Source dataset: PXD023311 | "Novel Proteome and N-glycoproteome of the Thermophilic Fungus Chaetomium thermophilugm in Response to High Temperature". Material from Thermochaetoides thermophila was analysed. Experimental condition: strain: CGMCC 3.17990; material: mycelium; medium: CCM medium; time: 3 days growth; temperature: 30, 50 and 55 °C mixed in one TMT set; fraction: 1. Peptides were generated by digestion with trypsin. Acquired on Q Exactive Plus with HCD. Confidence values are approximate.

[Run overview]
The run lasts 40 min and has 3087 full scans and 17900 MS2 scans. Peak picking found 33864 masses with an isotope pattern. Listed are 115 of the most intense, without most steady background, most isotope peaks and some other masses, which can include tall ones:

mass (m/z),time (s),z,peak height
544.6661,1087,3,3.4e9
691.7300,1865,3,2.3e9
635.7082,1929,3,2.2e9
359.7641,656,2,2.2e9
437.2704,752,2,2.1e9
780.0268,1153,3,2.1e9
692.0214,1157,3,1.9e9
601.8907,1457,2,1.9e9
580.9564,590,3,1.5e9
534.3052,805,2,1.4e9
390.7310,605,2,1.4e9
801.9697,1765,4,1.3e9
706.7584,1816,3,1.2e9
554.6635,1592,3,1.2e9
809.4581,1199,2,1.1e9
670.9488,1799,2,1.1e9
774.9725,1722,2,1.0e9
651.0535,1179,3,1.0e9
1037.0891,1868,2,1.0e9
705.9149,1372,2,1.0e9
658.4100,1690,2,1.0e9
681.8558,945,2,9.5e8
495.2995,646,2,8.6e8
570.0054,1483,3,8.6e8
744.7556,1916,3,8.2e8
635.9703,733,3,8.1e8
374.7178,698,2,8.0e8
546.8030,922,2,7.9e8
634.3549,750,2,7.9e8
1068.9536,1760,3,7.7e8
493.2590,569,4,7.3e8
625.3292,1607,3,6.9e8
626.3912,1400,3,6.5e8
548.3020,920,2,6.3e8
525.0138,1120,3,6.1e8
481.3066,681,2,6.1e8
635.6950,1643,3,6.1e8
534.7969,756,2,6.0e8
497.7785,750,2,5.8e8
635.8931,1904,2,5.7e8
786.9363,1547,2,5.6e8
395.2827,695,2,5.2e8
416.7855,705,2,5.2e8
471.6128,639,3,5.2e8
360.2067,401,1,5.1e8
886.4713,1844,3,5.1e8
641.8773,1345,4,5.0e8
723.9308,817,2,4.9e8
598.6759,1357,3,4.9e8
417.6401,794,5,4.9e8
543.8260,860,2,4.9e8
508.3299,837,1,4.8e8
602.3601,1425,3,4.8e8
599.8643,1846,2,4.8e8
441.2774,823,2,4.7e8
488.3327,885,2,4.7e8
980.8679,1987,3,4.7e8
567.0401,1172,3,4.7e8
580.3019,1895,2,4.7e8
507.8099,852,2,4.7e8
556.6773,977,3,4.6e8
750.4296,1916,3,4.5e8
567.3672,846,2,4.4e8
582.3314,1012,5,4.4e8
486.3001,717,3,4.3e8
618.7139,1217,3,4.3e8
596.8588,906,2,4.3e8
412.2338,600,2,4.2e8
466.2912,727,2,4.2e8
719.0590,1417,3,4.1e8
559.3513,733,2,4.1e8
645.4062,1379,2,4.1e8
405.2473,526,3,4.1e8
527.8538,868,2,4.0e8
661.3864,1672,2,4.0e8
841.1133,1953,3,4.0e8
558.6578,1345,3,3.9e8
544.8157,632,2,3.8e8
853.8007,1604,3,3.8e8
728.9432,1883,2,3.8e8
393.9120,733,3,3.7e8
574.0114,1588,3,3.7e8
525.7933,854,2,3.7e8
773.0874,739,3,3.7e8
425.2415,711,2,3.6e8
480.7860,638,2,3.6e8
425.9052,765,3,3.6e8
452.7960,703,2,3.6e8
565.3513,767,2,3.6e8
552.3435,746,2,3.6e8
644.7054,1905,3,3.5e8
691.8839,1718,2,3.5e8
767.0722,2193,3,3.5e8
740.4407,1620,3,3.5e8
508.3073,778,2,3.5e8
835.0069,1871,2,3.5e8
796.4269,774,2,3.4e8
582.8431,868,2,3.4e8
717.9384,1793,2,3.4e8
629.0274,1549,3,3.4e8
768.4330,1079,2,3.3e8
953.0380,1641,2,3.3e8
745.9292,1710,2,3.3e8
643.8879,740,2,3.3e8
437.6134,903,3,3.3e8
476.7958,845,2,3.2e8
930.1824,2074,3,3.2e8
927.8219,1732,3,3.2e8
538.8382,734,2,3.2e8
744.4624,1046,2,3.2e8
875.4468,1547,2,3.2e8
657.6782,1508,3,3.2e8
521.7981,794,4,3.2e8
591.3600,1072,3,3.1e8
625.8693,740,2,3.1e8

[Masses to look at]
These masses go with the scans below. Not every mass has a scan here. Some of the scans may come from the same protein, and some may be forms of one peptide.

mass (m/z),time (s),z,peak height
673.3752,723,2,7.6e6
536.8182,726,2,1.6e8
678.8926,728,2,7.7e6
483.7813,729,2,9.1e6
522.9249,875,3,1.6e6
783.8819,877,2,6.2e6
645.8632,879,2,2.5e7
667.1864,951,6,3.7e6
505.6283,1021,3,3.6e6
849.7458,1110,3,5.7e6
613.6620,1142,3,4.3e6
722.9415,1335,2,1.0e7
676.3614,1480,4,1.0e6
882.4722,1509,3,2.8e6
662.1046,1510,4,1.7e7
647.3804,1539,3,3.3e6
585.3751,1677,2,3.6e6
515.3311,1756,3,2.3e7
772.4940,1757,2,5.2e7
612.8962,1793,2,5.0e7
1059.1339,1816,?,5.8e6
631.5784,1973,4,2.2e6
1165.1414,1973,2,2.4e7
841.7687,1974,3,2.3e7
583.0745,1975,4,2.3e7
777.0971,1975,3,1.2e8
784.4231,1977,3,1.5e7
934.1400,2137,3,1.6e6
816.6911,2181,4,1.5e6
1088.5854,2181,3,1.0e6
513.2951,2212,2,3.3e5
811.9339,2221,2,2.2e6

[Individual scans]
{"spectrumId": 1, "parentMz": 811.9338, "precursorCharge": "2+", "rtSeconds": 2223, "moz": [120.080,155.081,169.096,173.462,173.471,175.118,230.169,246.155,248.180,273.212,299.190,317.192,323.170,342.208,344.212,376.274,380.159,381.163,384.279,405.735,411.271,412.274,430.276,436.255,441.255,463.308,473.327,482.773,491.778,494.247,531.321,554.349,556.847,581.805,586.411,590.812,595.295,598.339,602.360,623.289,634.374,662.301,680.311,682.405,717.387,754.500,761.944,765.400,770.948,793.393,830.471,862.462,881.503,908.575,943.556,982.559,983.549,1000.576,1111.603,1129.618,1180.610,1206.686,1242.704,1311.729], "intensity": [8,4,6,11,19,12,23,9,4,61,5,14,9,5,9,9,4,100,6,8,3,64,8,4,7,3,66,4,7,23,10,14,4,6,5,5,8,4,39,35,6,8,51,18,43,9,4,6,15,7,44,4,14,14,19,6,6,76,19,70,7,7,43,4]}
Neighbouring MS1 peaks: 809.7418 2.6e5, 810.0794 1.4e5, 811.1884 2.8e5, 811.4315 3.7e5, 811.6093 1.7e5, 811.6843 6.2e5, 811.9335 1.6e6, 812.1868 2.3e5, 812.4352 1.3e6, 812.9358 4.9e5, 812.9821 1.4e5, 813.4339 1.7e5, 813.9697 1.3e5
Identified fragments:
175.118  y1+ +R
246.155  y2+ +A
317.192  y3+ +A
430.276  y4+ +L
531.321  y5+ +T
602.360  y6+ +A
717.387  y7+ +D
830.471  y8+ +I
943.556  y9+ +L
1000.576  y10+ +G
1129.618  y11+ +E
1242.704  y12+ +I
381.163  b1+ +[TMT6plex]-C[Trioxidation]
494.247  b2+ +I
623.289  b3+ +E
680.311  b4+ +G
793.393  b5+ +L
982.559  y10-H2O+
983.549  y10-NH3+
1111.603  y11-H2O+
662.301  b4-H2O+
595.295  a3+
765.400  a5+
230.169  tag ion
Sequence: [TMT6plex]-C[Trioxidation]IEGLIDATLAAR
Reliability: probable

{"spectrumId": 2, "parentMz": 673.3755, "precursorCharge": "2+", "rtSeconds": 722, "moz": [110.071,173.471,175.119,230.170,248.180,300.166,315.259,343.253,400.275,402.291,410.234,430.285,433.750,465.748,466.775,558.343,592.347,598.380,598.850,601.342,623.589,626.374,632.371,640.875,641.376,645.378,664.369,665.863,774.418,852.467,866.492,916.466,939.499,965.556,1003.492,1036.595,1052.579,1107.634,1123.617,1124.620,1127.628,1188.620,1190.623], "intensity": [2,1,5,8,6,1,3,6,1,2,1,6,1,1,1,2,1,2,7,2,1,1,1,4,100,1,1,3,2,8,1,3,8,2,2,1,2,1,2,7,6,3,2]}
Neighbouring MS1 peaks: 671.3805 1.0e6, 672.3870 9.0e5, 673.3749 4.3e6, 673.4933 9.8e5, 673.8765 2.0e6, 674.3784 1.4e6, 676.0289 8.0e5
Identified fragments:
175.119  y1+ +R
601.342  y6+
916.466  y9+ +PAM[Oxidation]
1003.492  y10+ +S
343.253  b1+ +[TMT6plex]-L
430.285  b2+ +S
598.380  b4+ +PA
300.166  y3-NH3+
852.467  y9-CH4SO+
939.499  y10-CH4SO+
866.492  b7-CH4SO+
965.556  b8-CH4SO+
1036.595  b9-CH4SO+
1107.634  b10-CH4SO+
315.259  a1+
402.291  a2+
641.376  prec-CH4SO++
664.369  prec-H2O++
230.170  tag ion
Sequence: [TMT6plex]-LSPAM[Oxidation]QGVAAR
Reliability: probable

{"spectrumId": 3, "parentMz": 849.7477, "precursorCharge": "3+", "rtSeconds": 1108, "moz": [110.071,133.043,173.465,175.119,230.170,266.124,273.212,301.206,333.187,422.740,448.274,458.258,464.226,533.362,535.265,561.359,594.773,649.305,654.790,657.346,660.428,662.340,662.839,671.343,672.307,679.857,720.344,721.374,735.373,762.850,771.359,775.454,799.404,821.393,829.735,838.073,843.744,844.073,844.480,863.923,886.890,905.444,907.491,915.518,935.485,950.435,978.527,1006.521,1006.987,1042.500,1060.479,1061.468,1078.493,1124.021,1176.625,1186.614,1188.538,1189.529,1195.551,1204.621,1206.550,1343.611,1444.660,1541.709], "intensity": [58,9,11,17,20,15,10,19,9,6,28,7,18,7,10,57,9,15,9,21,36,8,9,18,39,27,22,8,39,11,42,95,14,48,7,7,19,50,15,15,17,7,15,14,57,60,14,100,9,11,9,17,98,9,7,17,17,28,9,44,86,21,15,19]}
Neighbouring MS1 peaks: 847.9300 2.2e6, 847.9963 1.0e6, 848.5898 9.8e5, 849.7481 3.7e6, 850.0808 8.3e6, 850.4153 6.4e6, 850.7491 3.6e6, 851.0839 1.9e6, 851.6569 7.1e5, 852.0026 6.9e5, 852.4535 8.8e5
Identified fragments:
175.119  y1+ +R
333.187  y3+ +AS
464.226  y4+ +M
535.265  y5+ +A
649.305  y6+ +N
720.344  y7+ +A
821.393  y8+ +T
950.435  y9+ +E
1078.493  y10+ +Q
1206.550  y11+ +Q
1343.611  y12+ +H
672.307  y12++
1444.660  y13+ +T
1541.709  y14+ +P
771.359  y14++
886.890  y16++ +C[Carbamidomethyl]A
1124.021  y20++
301.206  b1+ +[TMT6plex]-A
448.274  b2+ +F
561.359  b3+ +I
660.428  b4+ +V
775.454  b5+ +D
935.485  b6+ +C[Carbamidomethyl]
1006.521  b7+ +A
1204.621  b9+ +PT
671.343  b10++ +H
735.373  b11++ +Q
799.404  b12++ +Q
863.923  b13++ +E
1006.987  b16++ +TAN
1042.500  b17++ +A
1060.479  y10-H2O+
1061.468  y10-NH3+
1188.538  y11-H2O+
1189.529  y11-NH3+
594.773  y11-H2O++
762.850  y14-NH3++
1186.614  b9-H2O+
662.340  b10-H2O++
905.444  b14-H2O++
273.212  a1+
533.362  a3+
907.491  a6+
978.527  a7+
1176.625  a9+
843.744  prec-H2O+++
844.073  prec-NH3+++
266.124  internal HQ
110.071  H immonium
133.043  C(cam) immonium
230.170  tag ion
662.839  b10-H2O++ iso1
Sequence: [TMT6plex]-AFIVDC[Carbamidomethyl]APTHQQETANAMASR
Reliability: secure

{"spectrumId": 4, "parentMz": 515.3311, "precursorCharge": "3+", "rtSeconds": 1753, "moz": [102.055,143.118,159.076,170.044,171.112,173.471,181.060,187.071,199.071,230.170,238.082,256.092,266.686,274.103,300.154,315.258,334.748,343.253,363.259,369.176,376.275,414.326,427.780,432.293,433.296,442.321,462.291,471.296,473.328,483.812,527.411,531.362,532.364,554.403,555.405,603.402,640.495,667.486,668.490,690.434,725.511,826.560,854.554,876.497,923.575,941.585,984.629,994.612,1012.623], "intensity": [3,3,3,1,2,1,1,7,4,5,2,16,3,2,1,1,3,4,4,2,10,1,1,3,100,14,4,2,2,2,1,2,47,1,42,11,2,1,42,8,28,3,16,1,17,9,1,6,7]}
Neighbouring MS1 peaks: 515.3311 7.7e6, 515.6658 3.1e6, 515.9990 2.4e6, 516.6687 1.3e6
Identified fragments:
376.275  y1+ +K[TMT6plex]
433.296  y2+ +G
532.364  y3+ +V
266.686  y3++
603.402  y4+ +A
690.434  y5+ +S
876.497  y7+ +GE
343.253  b1+ +[TMT6plex]-L
442.321  b2+ +V
555.405  b3+ +L
668.490  b4+ +L
725.511  b5+ +G
854.554  b6+ +E
941.585  b7+ +S
1012.623  b8+ +A
923.575  b7-H2O+
994.612  b8-H2O+
315.258  a1+
414.326  a2+
527.411  a3+
640.495  a4+
826.560  a6+
984.629  a8+
143.118  internal LG-CO
159.076  internal SA
171.112  internal LG
187.071  internal GE
256.092  internal GES-H2O
274.103  internal GES
300.154  internal LGE
102.055  E immonium
230.170  tag ion
Sequence: [TMT6plex]-LVLLGESAVGK[TMT6plex]
Reliability: secure

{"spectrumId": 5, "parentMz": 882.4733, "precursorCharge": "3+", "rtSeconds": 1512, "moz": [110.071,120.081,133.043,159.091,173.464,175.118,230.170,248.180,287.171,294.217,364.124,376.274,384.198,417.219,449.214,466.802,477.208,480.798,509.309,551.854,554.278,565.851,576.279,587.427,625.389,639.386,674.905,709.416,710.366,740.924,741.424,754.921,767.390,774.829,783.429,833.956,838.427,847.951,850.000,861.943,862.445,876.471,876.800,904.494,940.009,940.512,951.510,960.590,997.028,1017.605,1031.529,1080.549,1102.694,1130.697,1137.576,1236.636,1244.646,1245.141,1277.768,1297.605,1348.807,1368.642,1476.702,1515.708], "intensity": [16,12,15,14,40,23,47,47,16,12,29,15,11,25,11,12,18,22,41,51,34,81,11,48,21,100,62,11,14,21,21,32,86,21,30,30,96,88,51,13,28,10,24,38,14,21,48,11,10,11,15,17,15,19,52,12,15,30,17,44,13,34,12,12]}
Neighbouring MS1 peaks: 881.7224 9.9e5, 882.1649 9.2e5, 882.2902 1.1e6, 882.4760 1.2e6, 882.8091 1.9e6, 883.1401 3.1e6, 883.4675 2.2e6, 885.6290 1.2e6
Identified fragments:
175.118  y1+ +R
417.219  y4+ +GAN
554.278  y5+ +H
710.366  y7+ +GV
767.390  y8+ +G
384.198  y8++
838.427  y9+ +A
951.510  y10+ +L
1080.549  y11+ +E
1137.576  y12+ +G
1297.605  y13+ +C[Carbamidomethyl]
1368.642  y14+ +A
1515.708  y15+ +F
587.427  b1+ +[TMT6plex]-K[TMT6plex]
294.217  b1++
960.590  b4+ +PFE
480.798  b4++
1017.605  b5+ +G
509.309  b5++
1130.697  b6+ +L
565.851  b6++
1277.768  b7+ +F
639.386  b7++
1348.807  b8+ +A
674.905  b8++
754.921  b9++ +C[Carbamidomethyl]
783.429  b10++ +G
847.951  b11++ +E
904.494  b12++ +L
940.009  b13++ +A
997.028  b15++ +GG
1102.694  a6+
876.471  prec-H2O+++
876.800  prec-NH3+++
110.071  H immonium
120.081  F immonium
133.043  C(cam) immonium
230.170  tag ion
940.512  b13++ iso1
Sequence: [TMT6plex]-K[TMT6plex]PFEGLFAC[Carbamidomethyl]GELAGGVHGANR
Reliability: secure

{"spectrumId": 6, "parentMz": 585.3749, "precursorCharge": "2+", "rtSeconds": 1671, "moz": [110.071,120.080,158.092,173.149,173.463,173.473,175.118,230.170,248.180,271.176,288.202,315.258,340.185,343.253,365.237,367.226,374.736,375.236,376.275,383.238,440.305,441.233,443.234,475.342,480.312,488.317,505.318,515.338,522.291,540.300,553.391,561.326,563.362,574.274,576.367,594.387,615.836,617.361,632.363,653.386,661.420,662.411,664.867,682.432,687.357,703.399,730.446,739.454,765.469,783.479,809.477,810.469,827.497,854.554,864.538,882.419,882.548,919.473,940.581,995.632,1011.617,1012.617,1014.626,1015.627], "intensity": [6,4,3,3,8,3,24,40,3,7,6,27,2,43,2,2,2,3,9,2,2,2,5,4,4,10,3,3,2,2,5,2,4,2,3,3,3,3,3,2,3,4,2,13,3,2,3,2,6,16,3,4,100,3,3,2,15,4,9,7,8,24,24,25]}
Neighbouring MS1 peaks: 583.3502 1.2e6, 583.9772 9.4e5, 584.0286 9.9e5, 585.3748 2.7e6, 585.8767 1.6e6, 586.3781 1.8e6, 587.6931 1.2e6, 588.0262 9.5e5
Identified fragments:
175.118  y1+ +R
288.202  y2+ +L
488.317  y4+ +TV
617.361  y5+ +E
730.446  y6+ +I
827.497  y7+ +P
343.253  b1+ +[TMT6plex]-L
440.305  b2+ +P
553.391  b3+ +I
682.432  b4+ +E
783.479  b5+ +T
882.548  b6+ +V
995.632  b7+ +L
158.092  y1-NH3+
271.176  y2-NH3+
810.469  y7-NH3+
765.469  b5-H2O+
864.538  b6-H2O+
315.258  a1+
854.554  a6+
576.367  prec-H2O++
340.185  internal PIE
441.233  internal PIET
540.300  internal PIETV
653.386  internal PIETVL
230.170  tag ion
Sequence: [TMT6plex]-LPIETVLR
Reliability: secure

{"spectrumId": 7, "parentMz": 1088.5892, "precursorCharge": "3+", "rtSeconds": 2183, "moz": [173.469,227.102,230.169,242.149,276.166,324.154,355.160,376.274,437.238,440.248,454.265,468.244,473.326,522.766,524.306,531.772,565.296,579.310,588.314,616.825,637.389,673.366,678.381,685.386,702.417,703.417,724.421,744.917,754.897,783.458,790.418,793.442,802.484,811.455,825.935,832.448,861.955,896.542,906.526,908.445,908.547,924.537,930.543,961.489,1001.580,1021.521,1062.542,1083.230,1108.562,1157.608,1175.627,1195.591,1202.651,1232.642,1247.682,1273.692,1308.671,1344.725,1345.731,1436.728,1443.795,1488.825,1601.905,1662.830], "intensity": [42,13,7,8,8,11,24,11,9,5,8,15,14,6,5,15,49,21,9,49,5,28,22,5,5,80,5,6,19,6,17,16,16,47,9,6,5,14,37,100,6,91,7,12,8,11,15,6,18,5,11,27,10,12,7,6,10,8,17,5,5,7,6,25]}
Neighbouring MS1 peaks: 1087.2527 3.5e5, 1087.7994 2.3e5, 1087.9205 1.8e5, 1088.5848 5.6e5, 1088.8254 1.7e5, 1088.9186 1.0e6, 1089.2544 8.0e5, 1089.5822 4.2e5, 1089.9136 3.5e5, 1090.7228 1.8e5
Identified fragments:
376.274  y1+ +K[TMT6plex]
703.417  y4+ +PTE
802.484  y5+ +V
930.543  y6+ +Q
1001.580  y7+ +A
1202.651  y9+ +NS
1273.692  y10+ +A
1344.725  y11+ +A
1443.795  y12+ +V
685.386  b6+
832.448  b7+ +F
961.489  b8+ +E
1062.542  b9+ +T
1175.627  b10+ +I
1232.642  b11+ +G
1345.731  b12+ +L
1157.608  b10-H2O+
242.149  internal AAV
230.169  tag ion
Sequence: [TMT6plex]-AAAANGFETIGLYAAAVVAANSAQVPTEK[TMT6plex]
Reliability: secure

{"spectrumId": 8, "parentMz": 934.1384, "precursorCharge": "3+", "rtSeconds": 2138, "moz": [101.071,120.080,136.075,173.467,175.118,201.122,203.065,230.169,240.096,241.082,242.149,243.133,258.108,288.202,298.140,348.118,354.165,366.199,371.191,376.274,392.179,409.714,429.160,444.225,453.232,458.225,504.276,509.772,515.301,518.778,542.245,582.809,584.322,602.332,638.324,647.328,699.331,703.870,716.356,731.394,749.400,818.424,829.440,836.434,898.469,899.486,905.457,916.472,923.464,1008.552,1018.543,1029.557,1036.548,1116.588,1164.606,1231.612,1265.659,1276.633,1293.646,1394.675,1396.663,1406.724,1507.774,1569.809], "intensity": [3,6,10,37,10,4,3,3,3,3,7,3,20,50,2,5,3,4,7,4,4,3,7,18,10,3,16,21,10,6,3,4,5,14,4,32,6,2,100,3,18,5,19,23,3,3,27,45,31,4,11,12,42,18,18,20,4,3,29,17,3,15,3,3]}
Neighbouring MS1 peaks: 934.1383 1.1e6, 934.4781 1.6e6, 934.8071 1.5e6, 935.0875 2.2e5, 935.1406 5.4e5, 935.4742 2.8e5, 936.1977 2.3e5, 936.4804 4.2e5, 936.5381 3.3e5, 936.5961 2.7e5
Identified fragments:
175.118  y1+ +R
288.202  y2+ +I
504.276  y4+ +TD
716.356  y6+ +PD
829.440  y7+ +I
916.472  y8+ +S
1029.557  y9+ +L
1116.588  y10+ +S
1231.612  y11+ +D
1394.675  y12+ +Y
515.301  b3+ +[TMT6plex]-GEV
602.332  b4+ +S
749.400  b5+ +F
836.434  b6+ +S
923.464  b7+ +S
1036.548  b8+ +L
1164.606  b9+ +Q
1293.646  b10+ +E
1406.724  b11+ +L
699.331  y6-NH3+
584.322  b4-H2O+
731.394  b5-H2O+
818.424  b6-H2O+
905.457  b7-H2O+
1018.543  b8-H2O+
1008.552  a8+
1265.659  a10+
201.122  internal SL
203.065  internal DS
240.096  internal QE-H2O
242.149  internal LQ
243.133  internal EL
258.108  internal QE
371.191  internal LQE
392.179  internal LYD
429.160  internal PDTD
458.225  internal SLQE
542.245  internal PDTDI
101.071  Q immonium
120.080  F immonium
136.075  Y immonium
230.169  tag ion
Sequence: [TMT6plex]-GEVSFSSLQELYDSLSIPDTDIR
Reliability: secure

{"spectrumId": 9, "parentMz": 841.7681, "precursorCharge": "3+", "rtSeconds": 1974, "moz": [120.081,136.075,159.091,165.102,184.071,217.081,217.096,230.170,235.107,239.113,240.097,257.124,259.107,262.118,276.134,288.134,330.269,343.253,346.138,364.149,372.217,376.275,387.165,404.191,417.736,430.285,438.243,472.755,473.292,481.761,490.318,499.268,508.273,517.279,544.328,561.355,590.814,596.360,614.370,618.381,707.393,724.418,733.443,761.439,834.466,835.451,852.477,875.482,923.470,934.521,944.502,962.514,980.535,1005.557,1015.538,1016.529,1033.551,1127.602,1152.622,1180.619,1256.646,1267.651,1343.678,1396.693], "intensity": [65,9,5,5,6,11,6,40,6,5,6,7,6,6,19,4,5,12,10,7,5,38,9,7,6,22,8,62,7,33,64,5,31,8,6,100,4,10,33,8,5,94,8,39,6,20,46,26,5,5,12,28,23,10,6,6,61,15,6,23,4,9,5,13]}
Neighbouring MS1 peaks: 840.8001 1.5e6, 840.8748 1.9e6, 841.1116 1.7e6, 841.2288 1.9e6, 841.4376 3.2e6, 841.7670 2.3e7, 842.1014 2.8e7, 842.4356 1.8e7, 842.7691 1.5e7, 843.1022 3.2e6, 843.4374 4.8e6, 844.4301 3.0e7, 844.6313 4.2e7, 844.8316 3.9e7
Identified fragments:
376.275  y1+ +K[TMT6plex]
490.318  y2+ +N
561.355  y3+ +A
724.418  y4+ +Y
852.477  y5+ +Q
980.535  y6+ +Q
1127.602  y7+ +F
1256.646  y8+ +E
1343.678  y9+ +S
343.253  b1+ +[TMT6plex]-I
430.285  b2+ +S
614.370  b4+ +PS
761.439  b5+ +F
875.482  b6+ +N
962.514  b7+ +S
1033.551  b8+ +A
1180.619  b9+ +F
1267.651  b10+ +S
1396.693  b11+ +E
473.292  y2-NH3+
544.328  y3-NH3+
707.393  y4-NH3+
835.451  y5-NH3+
596.360  b4-H2O+
944.502  b7-H2O+
1015.538  b8-H2O+
1016.529  b8-NH3+
733.443  a5+
934.521  a7+
1005.557  a8+
1152.622  a9+
217.081  internal SE
217.096  internal SF-H2O
235.107  internal SF
257.124  internal QQ
262.118  internal FN
276.134  internal FQ
346.138  internal FSE-H2O
364.149  internal FSE
404.191  internal FQQ
120.081  F immonium
136.075  Y immonium
230.170  tag ion
Sequence: [TMT6plex]-ISPSFNSAFSEFQQYANK[TMT6plex]
Reliability: secure

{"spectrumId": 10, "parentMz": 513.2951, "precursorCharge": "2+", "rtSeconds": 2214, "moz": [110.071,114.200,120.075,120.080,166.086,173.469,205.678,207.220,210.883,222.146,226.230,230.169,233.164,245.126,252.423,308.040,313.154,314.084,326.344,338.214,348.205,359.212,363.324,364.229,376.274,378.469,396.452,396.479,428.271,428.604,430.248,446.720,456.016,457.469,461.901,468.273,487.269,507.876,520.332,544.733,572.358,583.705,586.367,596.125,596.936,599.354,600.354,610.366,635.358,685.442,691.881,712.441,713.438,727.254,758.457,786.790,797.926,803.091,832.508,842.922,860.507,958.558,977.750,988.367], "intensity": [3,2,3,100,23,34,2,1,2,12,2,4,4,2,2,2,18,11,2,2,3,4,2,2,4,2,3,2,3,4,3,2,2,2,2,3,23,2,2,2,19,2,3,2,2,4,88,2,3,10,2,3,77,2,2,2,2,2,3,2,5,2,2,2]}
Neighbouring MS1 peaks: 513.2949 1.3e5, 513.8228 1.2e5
Identified fragments:
166.086  y1+ +F
313.154  y2+ +F
359.212  b1+ +[TMT6plex]-E
430.248  b2+ +A
487.269  b3+ +G
600.354  b4+ +L
713.438  b5+ +L
860.507  b6+ +F
572.358  a4+
685.442  a5+
832.508  a6+
120.080  F immonium
230.169  tag ion
Sequence: [TMT6plex]-EAGLLFF
Reliability: secure

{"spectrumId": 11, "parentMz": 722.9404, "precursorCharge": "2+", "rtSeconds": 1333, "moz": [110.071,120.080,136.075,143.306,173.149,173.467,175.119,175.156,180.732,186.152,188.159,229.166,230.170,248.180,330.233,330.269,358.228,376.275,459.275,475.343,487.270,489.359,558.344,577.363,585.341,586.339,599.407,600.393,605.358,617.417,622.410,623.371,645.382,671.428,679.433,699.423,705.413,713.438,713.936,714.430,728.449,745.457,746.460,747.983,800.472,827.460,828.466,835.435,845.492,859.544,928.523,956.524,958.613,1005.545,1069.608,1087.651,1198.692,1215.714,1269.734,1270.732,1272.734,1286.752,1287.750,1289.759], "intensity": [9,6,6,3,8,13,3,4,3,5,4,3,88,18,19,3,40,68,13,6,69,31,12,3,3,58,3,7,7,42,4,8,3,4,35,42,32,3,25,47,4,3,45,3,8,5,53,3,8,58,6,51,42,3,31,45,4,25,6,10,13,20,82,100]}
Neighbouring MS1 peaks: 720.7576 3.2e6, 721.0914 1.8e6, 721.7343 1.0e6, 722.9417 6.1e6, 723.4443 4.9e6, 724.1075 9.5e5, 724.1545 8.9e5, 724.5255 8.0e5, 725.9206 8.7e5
Identified fragments:
376.275  y1+ +K[TMT6plex]
489.359  y2+ +L
617.417  y3+ +Q
746.460  y4+ +E
859.544  y5+ +L
958.613  y6+ +V
1087.651  y7+ +E
358.228  b1+ +[TMT6plex]-Q
487.270  b2+ +E
586.339  b3+ +V
699.423  b4+ +L
828.466  b5+ +E
956.524  b6+ +Q
1069.608  b7+ +L
599.407  y3-H2O+
600.393  y3-NH3+
728.449  y4-H2O+
330.233  a1+
459.275  a2+
558.344  a3+
671.428  a4+
800.472  a5+
928.523  a6+
713.936  prec-H2O++
714.430  prec-NH3++
230.170  tag ion
Sequence: [TMT6plex]-QEVLEQLK[TMT6plex]
Reliability: secure

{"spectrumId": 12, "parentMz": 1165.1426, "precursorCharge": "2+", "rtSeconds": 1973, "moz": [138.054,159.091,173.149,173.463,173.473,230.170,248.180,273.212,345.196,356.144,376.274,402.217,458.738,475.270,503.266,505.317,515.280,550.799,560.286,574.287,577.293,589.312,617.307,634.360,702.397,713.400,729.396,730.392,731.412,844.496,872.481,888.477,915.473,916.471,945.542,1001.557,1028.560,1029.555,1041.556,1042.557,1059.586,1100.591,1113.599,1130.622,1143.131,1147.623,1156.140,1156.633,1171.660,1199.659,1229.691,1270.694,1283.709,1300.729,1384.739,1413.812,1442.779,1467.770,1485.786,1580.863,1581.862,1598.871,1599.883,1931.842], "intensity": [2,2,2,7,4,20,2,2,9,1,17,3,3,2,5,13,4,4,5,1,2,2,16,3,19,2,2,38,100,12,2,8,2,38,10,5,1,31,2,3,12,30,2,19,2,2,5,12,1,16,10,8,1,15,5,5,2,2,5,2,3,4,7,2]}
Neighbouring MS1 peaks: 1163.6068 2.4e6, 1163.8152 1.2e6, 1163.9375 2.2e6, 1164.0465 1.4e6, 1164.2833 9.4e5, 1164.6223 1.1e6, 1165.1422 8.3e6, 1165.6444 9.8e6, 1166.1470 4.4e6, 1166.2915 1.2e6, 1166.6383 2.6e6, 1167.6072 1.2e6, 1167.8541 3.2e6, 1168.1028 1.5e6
Identified fragments:
376.274  y1+ +K[TMT6plex]
505.317  y2+ +E
634.360  y3+ +E
731.412  y4+ +P
844.496  y5+ +L
945.542  y6+ +T
1059.586  y7+ +N
1130.622  y8+ +A
1229.691  y9+ +V
1300.729  y10+ +A
1413.812  y11+ +I
1599.883  y12+ +W
345.196  b1+ +[TMT6plex]-D
402.217  b2+ +G
503.266  b3+ +T
560.286  b4+ +G
617.307  b5+ +G
730.392  b6+ +I
916.471  b7+ +W
1029.555  b8+ +I
1100.591  b9+ +A
1199.659  b10+ +V
1270.694  b11+ +A
1384.739  b12+ +N
1485.786  b13+ +T
1598.871  b14+ +L
713.400  y4-H2O+
1042.557  y7-NH3+
1113.599  y8-NH3+
1283.709  y10-NH3+
1467.770  b13-H2O+
1580.863  b14-H2O+
475.270  a3+
589.312  a5+
702.397  a6+
888.477  a7+
1001.557  a8+
1171.660  a10+
1156.140  prec-H2O++
1156.633  prec-NH3++
356.144  internal PEE
159.091  W immonium
230.170  tag ion
1581.862  b14-H2O+ iso1
Sequence: [TMT6plex]-DGTGGIWIAVANTLPEEK[TMT6plex]
Reliability: secure

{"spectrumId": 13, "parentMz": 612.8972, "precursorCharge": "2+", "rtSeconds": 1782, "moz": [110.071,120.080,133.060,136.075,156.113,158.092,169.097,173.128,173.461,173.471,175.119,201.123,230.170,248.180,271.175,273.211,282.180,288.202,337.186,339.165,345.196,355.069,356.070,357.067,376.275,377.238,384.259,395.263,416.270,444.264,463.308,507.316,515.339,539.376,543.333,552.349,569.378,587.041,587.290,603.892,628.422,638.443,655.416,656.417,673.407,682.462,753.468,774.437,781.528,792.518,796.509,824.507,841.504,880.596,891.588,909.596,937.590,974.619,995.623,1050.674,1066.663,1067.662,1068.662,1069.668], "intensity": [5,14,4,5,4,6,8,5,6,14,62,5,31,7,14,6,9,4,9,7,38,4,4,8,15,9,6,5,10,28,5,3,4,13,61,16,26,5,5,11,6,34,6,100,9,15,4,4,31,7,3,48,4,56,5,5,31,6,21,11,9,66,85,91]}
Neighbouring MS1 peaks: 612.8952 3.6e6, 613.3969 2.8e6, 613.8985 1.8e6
Identified fragments:
175.119  y1+ +R
288.202  y2+ +L
569.378  y5+ +PAL
682.462  y6+ +I
781.528  y7+ +V
880.596  y8+ +V
345.196  b1+ +[TMT6plex]-D
444.264  b2+ +V
543.333  b3+ +V
656.417  b4+ +I
753.468  b5+ +P
824.507  b6+ +A
937.590  b7+ +L
1050.674  b8+ +L
158.092  y1-NH3+
271.175  y2-NH3+
384.259  y3-NH3+
552.349  y5-NH3+
416.270  a2+
515.339  a3+
628.422  a4+
796.509  a6+
909.596  a7+
603.892  prec-H2O++
169.097  internal PA
282.180  internal IPA
395.263  internal IPAL
230.170  tag ion
Sequence: [TMT6plex]-DVVIPALLR
Reliability: secure

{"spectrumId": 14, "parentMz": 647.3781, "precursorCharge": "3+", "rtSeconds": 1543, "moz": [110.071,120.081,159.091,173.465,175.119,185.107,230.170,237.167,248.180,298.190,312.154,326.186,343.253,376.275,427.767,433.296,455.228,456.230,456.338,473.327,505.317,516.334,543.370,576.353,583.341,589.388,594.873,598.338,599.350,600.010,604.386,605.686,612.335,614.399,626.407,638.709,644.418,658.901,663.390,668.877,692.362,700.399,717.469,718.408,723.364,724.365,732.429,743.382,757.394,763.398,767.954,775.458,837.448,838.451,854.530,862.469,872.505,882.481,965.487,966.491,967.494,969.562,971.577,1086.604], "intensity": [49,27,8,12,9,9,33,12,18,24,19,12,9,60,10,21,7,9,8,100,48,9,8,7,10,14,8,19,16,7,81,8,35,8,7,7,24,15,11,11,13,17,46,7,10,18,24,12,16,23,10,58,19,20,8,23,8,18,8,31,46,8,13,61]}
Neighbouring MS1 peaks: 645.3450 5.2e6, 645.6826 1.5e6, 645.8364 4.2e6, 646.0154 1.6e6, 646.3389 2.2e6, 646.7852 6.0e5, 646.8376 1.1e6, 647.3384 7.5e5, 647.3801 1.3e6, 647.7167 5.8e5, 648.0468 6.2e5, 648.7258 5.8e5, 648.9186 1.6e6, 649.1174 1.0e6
Identified fragments:
376.275  y1+ +K[TMT6plex]
505.317  y2+ +E
604.386  y3+ +V
717.469  y4+ +L
854.530  y5+ +H
427.767  y5++
969.562  y6+ +D
583.341  y8++ +PV
343.253  b1+ +[TMT6plex]-L
456.338  b2+ +I
543.370  b3+ +S
644.418  b4+ +T
775.458  b5+ +M
872.505  b6+ +P
971.577  b7+ +V
1086.604  b8+ +D
612.335  b9++ +H
668.877  b10++ +L
718.408  b11++ +V
626.407  b4-H2O+
312.154  internal PVD
110.071  H immonium
230.170  tag ion
Sequence: [TMT6plex]-LISTMPVDHLVEK[TMT6plex]
Reliability: secure

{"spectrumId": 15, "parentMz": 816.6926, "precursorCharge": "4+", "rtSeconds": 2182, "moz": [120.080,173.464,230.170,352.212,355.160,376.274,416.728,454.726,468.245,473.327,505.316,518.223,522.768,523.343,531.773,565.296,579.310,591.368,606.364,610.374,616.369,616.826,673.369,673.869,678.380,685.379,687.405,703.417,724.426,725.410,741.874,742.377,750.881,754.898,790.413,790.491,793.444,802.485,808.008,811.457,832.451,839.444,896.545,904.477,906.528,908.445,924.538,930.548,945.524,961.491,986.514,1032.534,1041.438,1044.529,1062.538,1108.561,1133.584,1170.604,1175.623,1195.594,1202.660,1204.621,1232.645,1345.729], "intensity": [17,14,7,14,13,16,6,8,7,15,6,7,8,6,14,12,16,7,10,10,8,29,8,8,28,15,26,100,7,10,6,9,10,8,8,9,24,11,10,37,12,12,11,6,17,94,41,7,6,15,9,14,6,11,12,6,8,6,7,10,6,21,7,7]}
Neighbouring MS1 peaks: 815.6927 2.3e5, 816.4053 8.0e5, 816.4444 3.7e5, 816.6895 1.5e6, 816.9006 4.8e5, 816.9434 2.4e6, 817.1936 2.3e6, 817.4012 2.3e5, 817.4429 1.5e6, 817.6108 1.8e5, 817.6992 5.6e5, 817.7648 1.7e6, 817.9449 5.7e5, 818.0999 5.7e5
The same neutral mass as scan 7, at another charge and at about the same time. The peaks in common include scan 7's b10+, b11+, b12+, y1+, y4+, y5+, y6+ and y9+.
Identified fragments:
376.274  y1+ +K[TMT6plex]
505.316  y2+ +E
606.364  y3+ +T
703.417  y4+ +P
352.212  y4++
802.485  y5+ +V
930.548  y6+ +Q
1202.660  y9+ +NSA
685.379  b6+
832.451  b7+ +F
961.491  b8+ +E
1062.538  b9+ +T
1175.623  b10+ +I
1232.645  b11+ +G
1345.729  b12+ +L
1044.529  b9-H2O+
120.080  F immonium
230.170  tag ion
Sequence: [TMT6plex]-AAAANGFETIGLYAAAVVAANSAQVPTEK[TMT6plex]
Reliability: secure

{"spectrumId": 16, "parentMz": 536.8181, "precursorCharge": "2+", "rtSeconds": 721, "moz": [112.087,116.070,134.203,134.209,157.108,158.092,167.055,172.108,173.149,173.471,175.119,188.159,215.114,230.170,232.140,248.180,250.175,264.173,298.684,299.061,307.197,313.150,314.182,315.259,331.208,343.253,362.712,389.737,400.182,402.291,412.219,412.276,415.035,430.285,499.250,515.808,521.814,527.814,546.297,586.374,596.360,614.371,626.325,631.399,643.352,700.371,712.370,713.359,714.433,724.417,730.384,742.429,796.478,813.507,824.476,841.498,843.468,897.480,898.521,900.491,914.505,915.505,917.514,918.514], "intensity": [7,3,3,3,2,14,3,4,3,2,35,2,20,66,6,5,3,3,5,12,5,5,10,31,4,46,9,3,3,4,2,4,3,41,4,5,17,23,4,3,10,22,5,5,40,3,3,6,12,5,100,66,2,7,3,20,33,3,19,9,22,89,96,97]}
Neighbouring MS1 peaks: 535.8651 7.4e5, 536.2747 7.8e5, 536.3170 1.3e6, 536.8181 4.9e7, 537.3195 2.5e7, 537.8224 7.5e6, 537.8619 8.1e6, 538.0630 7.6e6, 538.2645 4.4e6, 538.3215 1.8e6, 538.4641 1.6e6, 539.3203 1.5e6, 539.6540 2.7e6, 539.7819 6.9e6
Identified fragments:
175.119  y1+ +R
232.140  y2+ +G
331.208  y3+ +V
546.297  y5+ +SQ
643.352  y6+ +P
730.384  y7+ +S
343.253  b1+ +[TMT6plex]-I
430.285  b2+ +S
614.371  b4+ +PS
742.429  b5+ +Q
841.498  b6+ +V
898.521  b7+ +G
157.108  y1-H2O+
158.092  y1-NH3+
215.114  y2-NH3+
314.182  y3-NH3+
626.325  y6-NH3+
712.370  y7-H2O+
713.359  y7-NH3+
412.276  b2-H2O+
596.360  b4-H2O+
724.417  b5-H2O+
824.476  b6-NH3+
315.259  a1+
402.291  a2+
586.374  a4+
714.433  a5+
813.507  a6+
527.814  prec-H2O++
313.150  internal PSQ
400.182  internal SPSQ
412.219  internal PSQV
112.087  R-NH3 immonium
230.170  tag ion
Sequence: [TMT6plex]-ISPSQVGR
Reliability: secure

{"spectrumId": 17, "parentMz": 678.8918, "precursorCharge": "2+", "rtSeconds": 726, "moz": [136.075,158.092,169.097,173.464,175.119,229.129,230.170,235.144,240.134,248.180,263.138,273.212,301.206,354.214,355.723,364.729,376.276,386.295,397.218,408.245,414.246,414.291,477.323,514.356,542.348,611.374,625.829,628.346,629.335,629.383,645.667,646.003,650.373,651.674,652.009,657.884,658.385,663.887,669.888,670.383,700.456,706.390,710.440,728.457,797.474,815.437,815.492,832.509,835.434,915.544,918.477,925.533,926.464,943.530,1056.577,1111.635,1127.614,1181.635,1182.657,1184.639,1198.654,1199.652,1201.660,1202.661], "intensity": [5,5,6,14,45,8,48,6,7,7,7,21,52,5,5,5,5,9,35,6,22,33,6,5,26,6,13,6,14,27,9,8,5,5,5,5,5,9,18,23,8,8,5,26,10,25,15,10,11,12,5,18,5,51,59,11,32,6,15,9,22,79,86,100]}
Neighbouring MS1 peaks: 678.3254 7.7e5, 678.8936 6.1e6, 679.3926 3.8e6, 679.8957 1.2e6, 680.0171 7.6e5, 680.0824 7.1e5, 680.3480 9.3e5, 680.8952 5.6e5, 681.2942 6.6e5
Identified fragments:
175.119  y1+ +R
414.246  y4+ +PAA
629.335  y6+ +SQ
815.437  y8+ +SV
1056.577  y10+ +LQ
301.206  b1+ +[TMT6plex]-A
414.291  b2+ +L
542.348  b3+ +Q
629.383  b4+ +S
728.457  b5+ +V
943.530  b7+ +SQ
1111.635  b9+ +PA
1182.657  b10+ +A
158.092  y1-NH3+
229.129  y2-NH3+
397.218  y4-NH3+
926.464  y9-NH3+
611.374  b4-H2O+
710.440  b5-H2O+
797.474  b6-H2O+
925.533  b7-H2O+
273.212  a1+
386.295  a2+
514.356  a3+
700.456  a5+
915.544  a7+
669.888  prec-H2O++
670.383  prec-NH3++
169.097  internal PA
240.134  internal PAA
230.170  tag ion
Sequence: [TMT6plex]-ALQSVSQPAAR
Reliability: secure

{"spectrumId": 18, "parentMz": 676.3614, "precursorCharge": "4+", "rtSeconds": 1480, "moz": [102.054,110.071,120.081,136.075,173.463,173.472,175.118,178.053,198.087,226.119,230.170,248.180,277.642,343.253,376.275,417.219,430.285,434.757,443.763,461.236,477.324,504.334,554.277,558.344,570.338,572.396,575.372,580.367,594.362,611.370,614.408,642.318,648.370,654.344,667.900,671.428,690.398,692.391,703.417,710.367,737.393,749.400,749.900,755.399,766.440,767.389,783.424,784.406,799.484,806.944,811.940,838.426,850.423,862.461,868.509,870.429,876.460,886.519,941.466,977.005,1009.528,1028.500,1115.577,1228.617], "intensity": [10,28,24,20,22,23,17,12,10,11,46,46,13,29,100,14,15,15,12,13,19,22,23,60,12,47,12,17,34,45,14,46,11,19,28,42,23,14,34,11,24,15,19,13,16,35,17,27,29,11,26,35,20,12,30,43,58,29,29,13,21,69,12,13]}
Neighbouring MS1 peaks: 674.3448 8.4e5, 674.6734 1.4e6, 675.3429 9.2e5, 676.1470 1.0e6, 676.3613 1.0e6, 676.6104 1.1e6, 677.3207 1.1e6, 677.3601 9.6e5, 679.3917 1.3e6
Against scan 5, the neutral mass is about 57.02 Da heavier. Recurring here: that scan's y1+, y4+, y5+, y7+, y8+ and y9+. Moved by the same mass, divided by the ion's charge: that scan's b6++ to 594.362, b7++ to 667.900, b8++ to 703.417, b9++ to 783.424, b10++ to 811.940.
Identified fragments:
175.118  y1+ +R
417.219  y4+ +GAN
554.277  y5+ +H
277.642  y5++
710.367  y7+ +GV
767.389  y8+ +G
838.426  y9+ +A
594.362  b6++
667.900  b7++ +F
703.417  b8++ +A
783.424  b9++ +C[Carbamidomethyl]
811.940  b10++ +G
876.460  b11++ +E
102.054  E immonium
110.071  H immonium
120.081  F immonium
230.170  tag ion
Sequence: [TMT6plex]-K[TMT6plex]PFE[Carbamidomethyl]GLFAC[Carbamidomethyl]GELAGGVHGANR
Reliability: favoured

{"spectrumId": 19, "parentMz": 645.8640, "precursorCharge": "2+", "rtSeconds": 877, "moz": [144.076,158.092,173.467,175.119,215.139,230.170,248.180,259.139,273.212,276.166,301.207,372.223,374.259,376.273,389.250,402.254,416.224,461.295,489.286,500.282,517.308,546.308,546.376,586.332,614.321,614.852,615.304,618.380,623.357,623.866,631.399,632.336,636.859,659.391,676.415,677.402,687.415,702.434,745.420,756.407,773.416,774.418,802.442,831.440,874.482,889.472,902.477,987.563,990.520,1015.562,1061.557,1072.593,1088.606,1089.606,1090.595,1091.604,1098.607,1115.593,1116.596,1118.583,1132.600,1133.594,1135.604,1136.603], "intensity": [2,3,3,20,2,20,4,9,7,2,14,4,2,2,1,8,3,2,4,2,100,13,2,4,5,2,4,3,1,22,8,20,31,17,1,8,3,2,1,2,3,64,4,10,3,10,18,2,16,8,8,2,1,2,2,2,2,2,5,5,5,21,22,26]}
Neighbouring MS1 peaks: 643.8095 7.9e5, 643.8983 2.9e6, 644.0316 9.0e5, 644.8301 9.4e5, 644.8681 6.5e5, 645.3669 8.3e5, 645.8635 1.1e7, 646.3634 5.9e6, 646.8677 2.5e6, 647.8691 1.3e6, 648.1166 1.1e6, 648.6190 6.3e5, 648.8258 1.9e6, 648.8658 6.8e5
Identified fragments:
175.119  y1+ +R
276.166  y2+ +T
389.250  y3+ +L
517.308  y5+ +GA
632.336  y6+ +N[Deamidated]
745.420  y7+ +I
802.442  y8+ +G
889.472  y9+ +S
990.520  y10+ +T
301.207  b1+ +[TMT6plex]-A
402.254  b2+ +T
489.286  b3+ +S
546.308  b4+ +G
659.391  b5+ +I
774.418  b6+ +N[Deamidated]
831.440  b7+ +G
902.477  b8+ +A
1015.562  b9+ +L
158.092  y1-NH3+
259.139  y2-NH3+
372.223  y3-NH3+
500.282  y5-NH3+
614.321  y6-H2O+
615.304  y6-NH3+
756.407  b6-H2O+
1098.607  b10-H2O+
273.212  a1+
374.259  a2+
461.295  a3+
631.399  a5+
874.482  a8+
987.563  a9+
636.859  prec-H2O++
215.139  internal LT
230.170  tag ion
Sequence: [TMT6plex]-ATSGIN[Deamidated]GALTR
Reliability: secure

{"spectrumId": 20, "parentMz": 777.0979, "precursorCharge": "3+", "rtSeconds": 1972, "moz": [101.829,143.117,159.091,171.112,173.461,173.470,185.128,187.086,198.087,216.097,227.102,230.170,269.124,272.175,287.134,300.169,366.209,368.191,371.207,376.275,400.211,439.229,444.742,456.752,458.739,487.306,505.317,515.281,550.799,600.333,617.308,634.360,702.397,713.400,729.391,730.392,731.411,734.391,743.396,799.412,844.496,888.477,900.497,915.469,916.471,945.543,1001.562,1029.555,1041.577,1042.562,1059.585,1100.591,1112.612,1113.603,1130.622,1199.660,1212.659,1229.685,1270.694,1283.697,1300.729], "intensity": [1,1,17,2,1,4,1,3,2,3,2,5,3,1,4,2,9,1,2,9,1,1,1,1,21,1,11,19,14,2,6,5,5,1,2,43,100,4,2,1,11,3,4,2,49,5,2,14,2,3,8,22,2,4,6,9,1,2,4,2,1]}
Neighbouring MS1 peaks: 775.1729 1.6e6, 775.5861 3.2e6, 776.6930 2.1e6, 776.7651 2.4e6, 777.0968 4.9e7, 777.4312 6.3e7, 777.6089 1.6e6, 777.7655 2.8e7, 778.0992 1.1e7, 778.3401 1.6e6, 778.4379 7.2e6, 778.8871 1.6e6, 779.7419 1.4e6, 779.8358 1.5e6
The same neutral mass as scan 12, in a different charge state and at about the same time. Recurring here: scan 12's y3+, y4+, y5+, y6+, y7+, y8+, y9+ and y10+.
Identified fragments:
376.275  y1+ +K[TMT6plex]
505.317  y2+ +E
634.360  y3+ +E
731.411  y4+ +P
366.209  y4++
844.496  y5+ +L
945.543  y6+ +T
1059.585  y7+ +N
1130.622  y8+ +A
1229.685  y9+ +V
1300.729  y10+ +A
617.308  b5+
730.392  b6+ +I
916.471  b7+ +W
1029.555  b8+ +I
1100.591  b9+ +A
1199.660  b10+ +V
1270.694  b11+ +A
487.306  y2-H2O+
713.400  y4-H2O+
1041.577  y7-H2O+
1042.562  y7-NH3+
1112.612  y8-H2O+
1113.603  y8-NH3+
1212.659  y9-NH3+
1283.697  y10-NH3+
702.397  a6+
888.477  a7+
1001.562  a8+
143.117  internal GI-CO
171.112  internal GI
185.128  internal IA
198.087  internal NT-H2O
216.097  internal NT
227.102  internal PE
269.124  internal ANT-H2O
272.175  internal IW-CO
287.134  internal ANT
300.169  internal IW
371.207  internal WIA
159.091  W immonium
230.170  tag ion
Sequence: [TMT6plex]-DGTGGIWIAVANTLPEEK[TMT6plex]
Reliability: secure

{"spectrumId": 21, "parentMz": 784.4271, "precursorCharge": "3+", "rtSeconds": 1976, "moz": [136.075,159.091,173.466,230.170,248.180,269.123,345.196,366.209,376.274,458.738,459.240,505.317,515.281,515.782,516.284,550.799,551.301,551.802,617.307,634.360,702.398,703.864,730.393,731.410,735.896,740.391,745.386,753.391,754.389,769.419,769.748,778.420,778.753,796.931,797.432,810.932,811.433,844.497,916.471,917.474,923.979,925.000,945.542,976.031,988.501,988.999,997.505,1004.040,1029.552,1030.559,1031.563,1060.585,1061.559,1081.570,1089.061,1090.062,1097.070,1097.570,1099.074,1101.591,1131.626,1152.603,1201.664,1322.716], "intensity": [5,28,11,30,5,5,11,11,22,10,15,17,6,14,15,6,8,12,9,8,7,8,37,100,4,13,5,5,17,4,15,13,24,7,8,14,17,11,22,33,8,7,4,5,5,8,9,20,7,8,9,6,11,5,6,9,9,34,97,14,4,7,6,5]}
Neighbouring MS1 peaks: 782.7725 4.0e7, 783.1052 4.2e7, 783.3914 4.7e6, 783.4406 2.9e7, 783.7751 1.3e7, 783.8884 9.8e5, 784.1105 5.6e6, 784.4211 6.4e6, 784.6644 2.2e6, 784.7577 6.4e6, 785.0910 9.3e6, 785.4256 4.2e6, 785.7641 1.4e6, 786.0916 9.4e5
Identified fragments: none made
Sequence: unknown

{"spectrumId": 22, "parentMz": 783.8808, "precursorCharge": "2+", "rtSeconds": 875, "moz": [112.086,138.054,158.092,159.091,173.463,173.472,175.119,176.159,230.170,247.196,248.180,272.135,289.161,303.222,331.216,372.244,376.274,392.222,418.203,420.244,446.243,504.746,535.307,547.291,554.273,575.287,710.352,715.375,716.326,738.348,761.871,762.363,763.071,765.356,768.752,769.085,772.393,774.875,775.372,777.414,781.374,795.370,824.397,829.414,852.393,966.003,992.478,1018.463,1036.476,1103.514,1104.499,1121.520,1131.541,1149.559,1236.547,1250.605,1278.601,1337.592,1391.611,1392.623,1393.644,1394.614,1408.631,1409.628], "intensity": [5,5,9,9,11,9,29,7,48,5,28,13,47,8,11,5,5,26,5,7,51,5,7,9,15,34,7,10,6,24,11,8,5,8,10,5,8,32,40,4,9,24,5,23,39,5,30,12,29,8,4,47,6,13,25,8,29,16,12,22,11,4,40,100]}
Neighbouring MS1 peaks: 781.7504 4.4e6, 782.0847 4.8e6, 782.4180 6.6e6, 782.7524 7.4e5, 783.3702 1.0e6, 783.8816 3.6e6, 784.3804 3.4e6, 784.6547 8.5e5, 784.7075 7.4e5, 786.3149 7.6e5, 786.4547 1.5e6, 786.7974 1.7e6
Identified fragments:
175.119  y1+ +R
289.161  y2+ +N
418.203  y3+ +E
715.375  y6+ +PSL
772.393  y7+ +G
829.414  y8+ +G
992.478  y9+ +Y
1121.520  y10+ +E
1236.547  y11+ +D
331.216  b1+ +[TMT6plex]-T
446.243  b2+ +D
575.287  b3+ +E
738.348  b4+ +Y
795.370  b5+ +G
852.393  b6+ +G
1036.476  b8+ +PS
1149.559  b9+ +L
1278.601  b10+ +E
158.092  y1-NH3+
272.135  y2-NH3+
1103.514  y10-H2O+
1104.499  y10-NH3+
1018.463  b8-H2O+
1131.541  b9-H2O+
303.222  a1+
547.291  a3+
710.352  a4+
824.397  a6+
1250.605  a10+
774.875  prec-H2O++
775.372  prec-NH3++
112.086  R-NH3 immonium
230.170  tag ion
Sequence: [TMT6plex]-TDEYGGPSLENR
Reliability: secure

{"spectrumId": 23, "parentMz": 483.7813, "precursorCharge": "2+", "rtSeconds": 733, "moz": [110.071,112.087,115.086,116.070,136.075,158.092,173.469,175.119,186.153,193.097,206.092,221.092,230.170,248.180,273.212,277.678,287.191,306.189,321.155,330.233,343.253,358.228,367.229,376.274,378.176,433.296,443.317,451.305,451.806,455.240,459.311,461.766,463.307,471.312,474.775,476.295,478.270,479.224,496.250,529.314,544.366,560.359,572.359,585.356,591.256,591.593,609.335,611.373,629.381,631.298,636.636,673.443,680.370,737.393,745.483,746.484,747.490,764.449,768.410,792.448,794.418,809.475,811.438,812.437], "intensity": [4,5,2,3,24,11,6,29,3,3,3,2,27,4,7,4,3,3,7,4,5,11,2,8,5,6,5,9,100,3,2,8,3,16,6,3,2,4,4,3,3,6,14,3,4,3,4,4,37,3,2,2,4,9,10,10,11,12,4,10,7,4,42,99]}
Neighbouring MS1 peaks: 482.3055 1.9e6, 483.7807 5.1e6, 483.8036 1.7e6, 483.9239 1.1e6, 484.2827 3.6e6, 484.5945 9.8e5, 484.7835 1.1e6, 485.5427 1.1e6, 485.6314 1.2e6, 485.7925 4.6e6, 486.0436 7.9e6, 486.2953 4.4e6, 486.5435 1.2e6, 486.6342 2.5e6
Identified fragments:
175.119  y1+ +R
496.250  y4+ +TGY
609.335  y5+ +I
680.370  y6+ +A
287.191  b1+ +[TMT6plex]-G
358.228  b2+ +A
471.312  b3+ +I
572.359  b4+ +T
629.381  b5+ +G
792.448  b6+ +Y
158.092  y1-NH3+
321.155  y2-NH3+
378.176  y3-NH3+
479.224  y4-NH3+
611.373  b5-H2O+
330.233  a2+
443.317  a3+
544.366  a4+
764.449  a6+
474.775  prec-H2O++
112.087  R-NH3 immonium
136.075  Y immonium
230.170  tag ion
Sequence: [TMT6plex]-GAITGYR
Reliability: secure

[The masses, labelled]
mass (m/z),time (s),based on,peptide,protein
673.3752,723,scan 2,[TMT6plex]-LSPAM[Oxidation]QGVAAR,NADH-ubiquinone oxidoreductase-like protein (G0S0S8)
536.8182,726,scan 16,[TMT6plex]-ISPSQVGR,NADH-ubiquinone oxidoreductase-like protein (G0S0S8)
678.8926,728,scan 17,[TMT6plex]-ALQSVSQPAAR,fumarate reductase (NADH) (G0SBV6)
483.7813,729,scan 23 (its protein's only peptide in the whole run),[TMT6plex]-GAITGYR,Uncharacterized protein (G0SI71) (rests on one peptide)
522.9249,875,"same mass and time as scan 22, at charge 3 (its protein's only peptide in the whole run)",[TMT6plex]-TDEYGGPSLENR,NADH:flavin oxidoreductase/NADH oxidase N-terminal domain-containing protein (G0S9V6) (rests on one peptide)
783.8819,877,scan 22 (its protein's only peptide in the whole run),[TMT6plex]-TDEYGGPSLENR,NADH:flavin oxidoreductase/NADH oxidase N-terminal domain-containing protein (G0S9V6) (rests on one peptide)
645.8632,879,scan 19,[TMT6plex]-ATSGIN[Deamidated]GALTR,fumarate reductase (NADH) (G0SBV6)
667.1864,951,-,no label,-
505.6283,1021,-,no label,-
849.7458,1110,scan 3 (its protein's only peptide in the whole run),[TMT6plex]-AFIVDC[Carbamidomethyl]APTHQQETANAMASR,General alpha-glucoside permease (G0S6X5) (rests on one peptide)
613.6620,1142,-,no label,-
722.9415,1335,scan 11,[TMT6plex]-QEVLEQLK[TMT6plex],Endocytosis protein 3 (G0S8K3)
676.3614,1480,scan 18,[TMT6plex]-K[TMT6plex]PFE[Carbamidomethyl]GLFAC[Carbamidomethyl]GELAGGVHGANR (uncertain),"fumarate reductase (NADH) (G0SBV6), if the peptide is right"
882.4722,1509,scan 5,[TMT6plex]-K[TMT6plex]PFEGLFAC[Carbamidomethyl]GELAGGVHGANR,fumarate reductase (NADH) (G0SBV6)
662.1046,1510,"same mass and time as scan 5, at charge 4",[TMT6plex]-K[TMT6plex]PFEGLFAC[Carbamidomethyl]GELAGGVHGANR,fumarate reductase (NADH) (G0SBV6)
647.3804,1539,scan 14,[TMT6plex]-LISTMPVDHLVEK[TMT6plex],UDP-galactopyranose mutase-like protein (G0RZF1)
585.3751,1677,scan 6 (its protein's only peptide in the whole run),[TMT6plex]-LPIETVLR,Putative mitochondrial fusion protein (G0S5P5) (rests on one peptide)
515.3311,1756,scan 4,[TMT6plex]-LVLLGESAVGK[TMT6plex],GTP-binding protein ypt5 (G0SHY4)
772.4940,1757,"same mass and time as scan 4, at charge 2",[TMT6plex]-LVLLGESAVGK[TMT6plex],GTP-binding protein ypt5 (G0SHY4)
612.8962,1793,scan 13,[TMT6plex]-DVVIPALLR,CLU1
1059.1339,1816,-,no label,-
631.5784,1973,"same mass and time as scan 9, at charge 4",[TMT6plex]-ISPSFNSAFSEFQQYANK[TMT6plex],CLU1
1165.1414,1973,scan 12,[TMT6plex]-DGTGGIWIAVANTLPEEK[TMT6plex],UDP-galactopyranose mutase-like protein (G0RZF1)
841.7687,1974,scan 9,[TMT6plex]-ISPSFNSAFSEFQQYANK[TMT6plex],CLU1
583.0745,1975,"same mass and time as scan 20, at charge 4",[TMT6plex]-DGTGGIWIAVANTLPEEK[TMT6plex],UDP-galactopyranose mutase-like protein (G0RZF1)
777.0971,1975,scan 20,[TMT6plex]-DGTGGIWIAVANTLPEEK[TMT6plex],UDP-galactopyranose mutase-like protein (G0RZF1)
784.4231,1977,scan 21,no label,-
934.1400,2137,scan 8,[TMT6plex]-GEVSFSSLQELYDSLSIPDTDIR,Endocytosis protein 3 (G0S8K3)
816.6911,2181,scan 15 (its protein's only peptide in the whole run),[TMT6plex]-AAAANGFETIGLYAAAVVAANSAQVPTEK[TMT6plex],MAPEG family protein (G0S6X6) (rests on one peptide)
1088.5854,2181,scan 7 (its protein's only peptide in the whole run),[TMT6plex]-AAAANGFETIGLYAAAVVAANSAQVPTEK[TMT6plex],MAPEG family protein (G0S6X6) (rests on one peptide)
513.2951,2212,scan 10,[TMT6plex]-EAGLLFF,GTP-binding protein ypt5 (G0SHY4)
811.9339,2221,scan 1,[TMT6plex]-C[Trioxidation]IEGLIDATLAAR,UDP-galactopyranose mutase-like protein (G0RZF1)

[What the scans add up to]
- Scans 1, 12, 14 and 20: 3 peptides of UDP-galactopyranose mutase-like protein (CTHT_0002740, G0RZF1, Chaetomium thermophilum). These scans cover residues 119-131, 214-231 and 263-275 of its 515 residues.
- Scans 2 and 16: 2 peptides of NADH-ubiquinone oxidoreductase-like protein (CTHT_0011100, G0S0S8, Chaetomium thermophilum). These scans cover residues 61-68 and 131-141 of its 191 residues.
- Scans 4 and 10: 2 peptides of GTP-binding protein ypt5 (CTHT_0073810, G0SHY4, Chaetomium thermophilum). These scans cover residues 20-30 and 156-162 of its 219 residues.
- Scans 5, 17 and 19: 3 peptides of fumarate reductase (NADH) (CTHT_0054940, G0SBV6, Chaetomium thermophilum). These scans cover residues 45-55, 420-440 and 468-478 of its 624 residues. Scan 18 may belong here too.
- Scans 8 and 11: 2 peptides of Endocytosis protein 3 (CTHT_0038390, G0S8K3, Chaetomium thermophilum). These scans cover residues 155-177 and 383-390 of its 400 residues.
- Scans 9 and 13: 2 peptides of Clustered mitochondria protein homolog (CLU1, G0S6Y4, Chaetomium thermophilum). These scans cover residues 267-284 and 700-708 of its 1276 residues.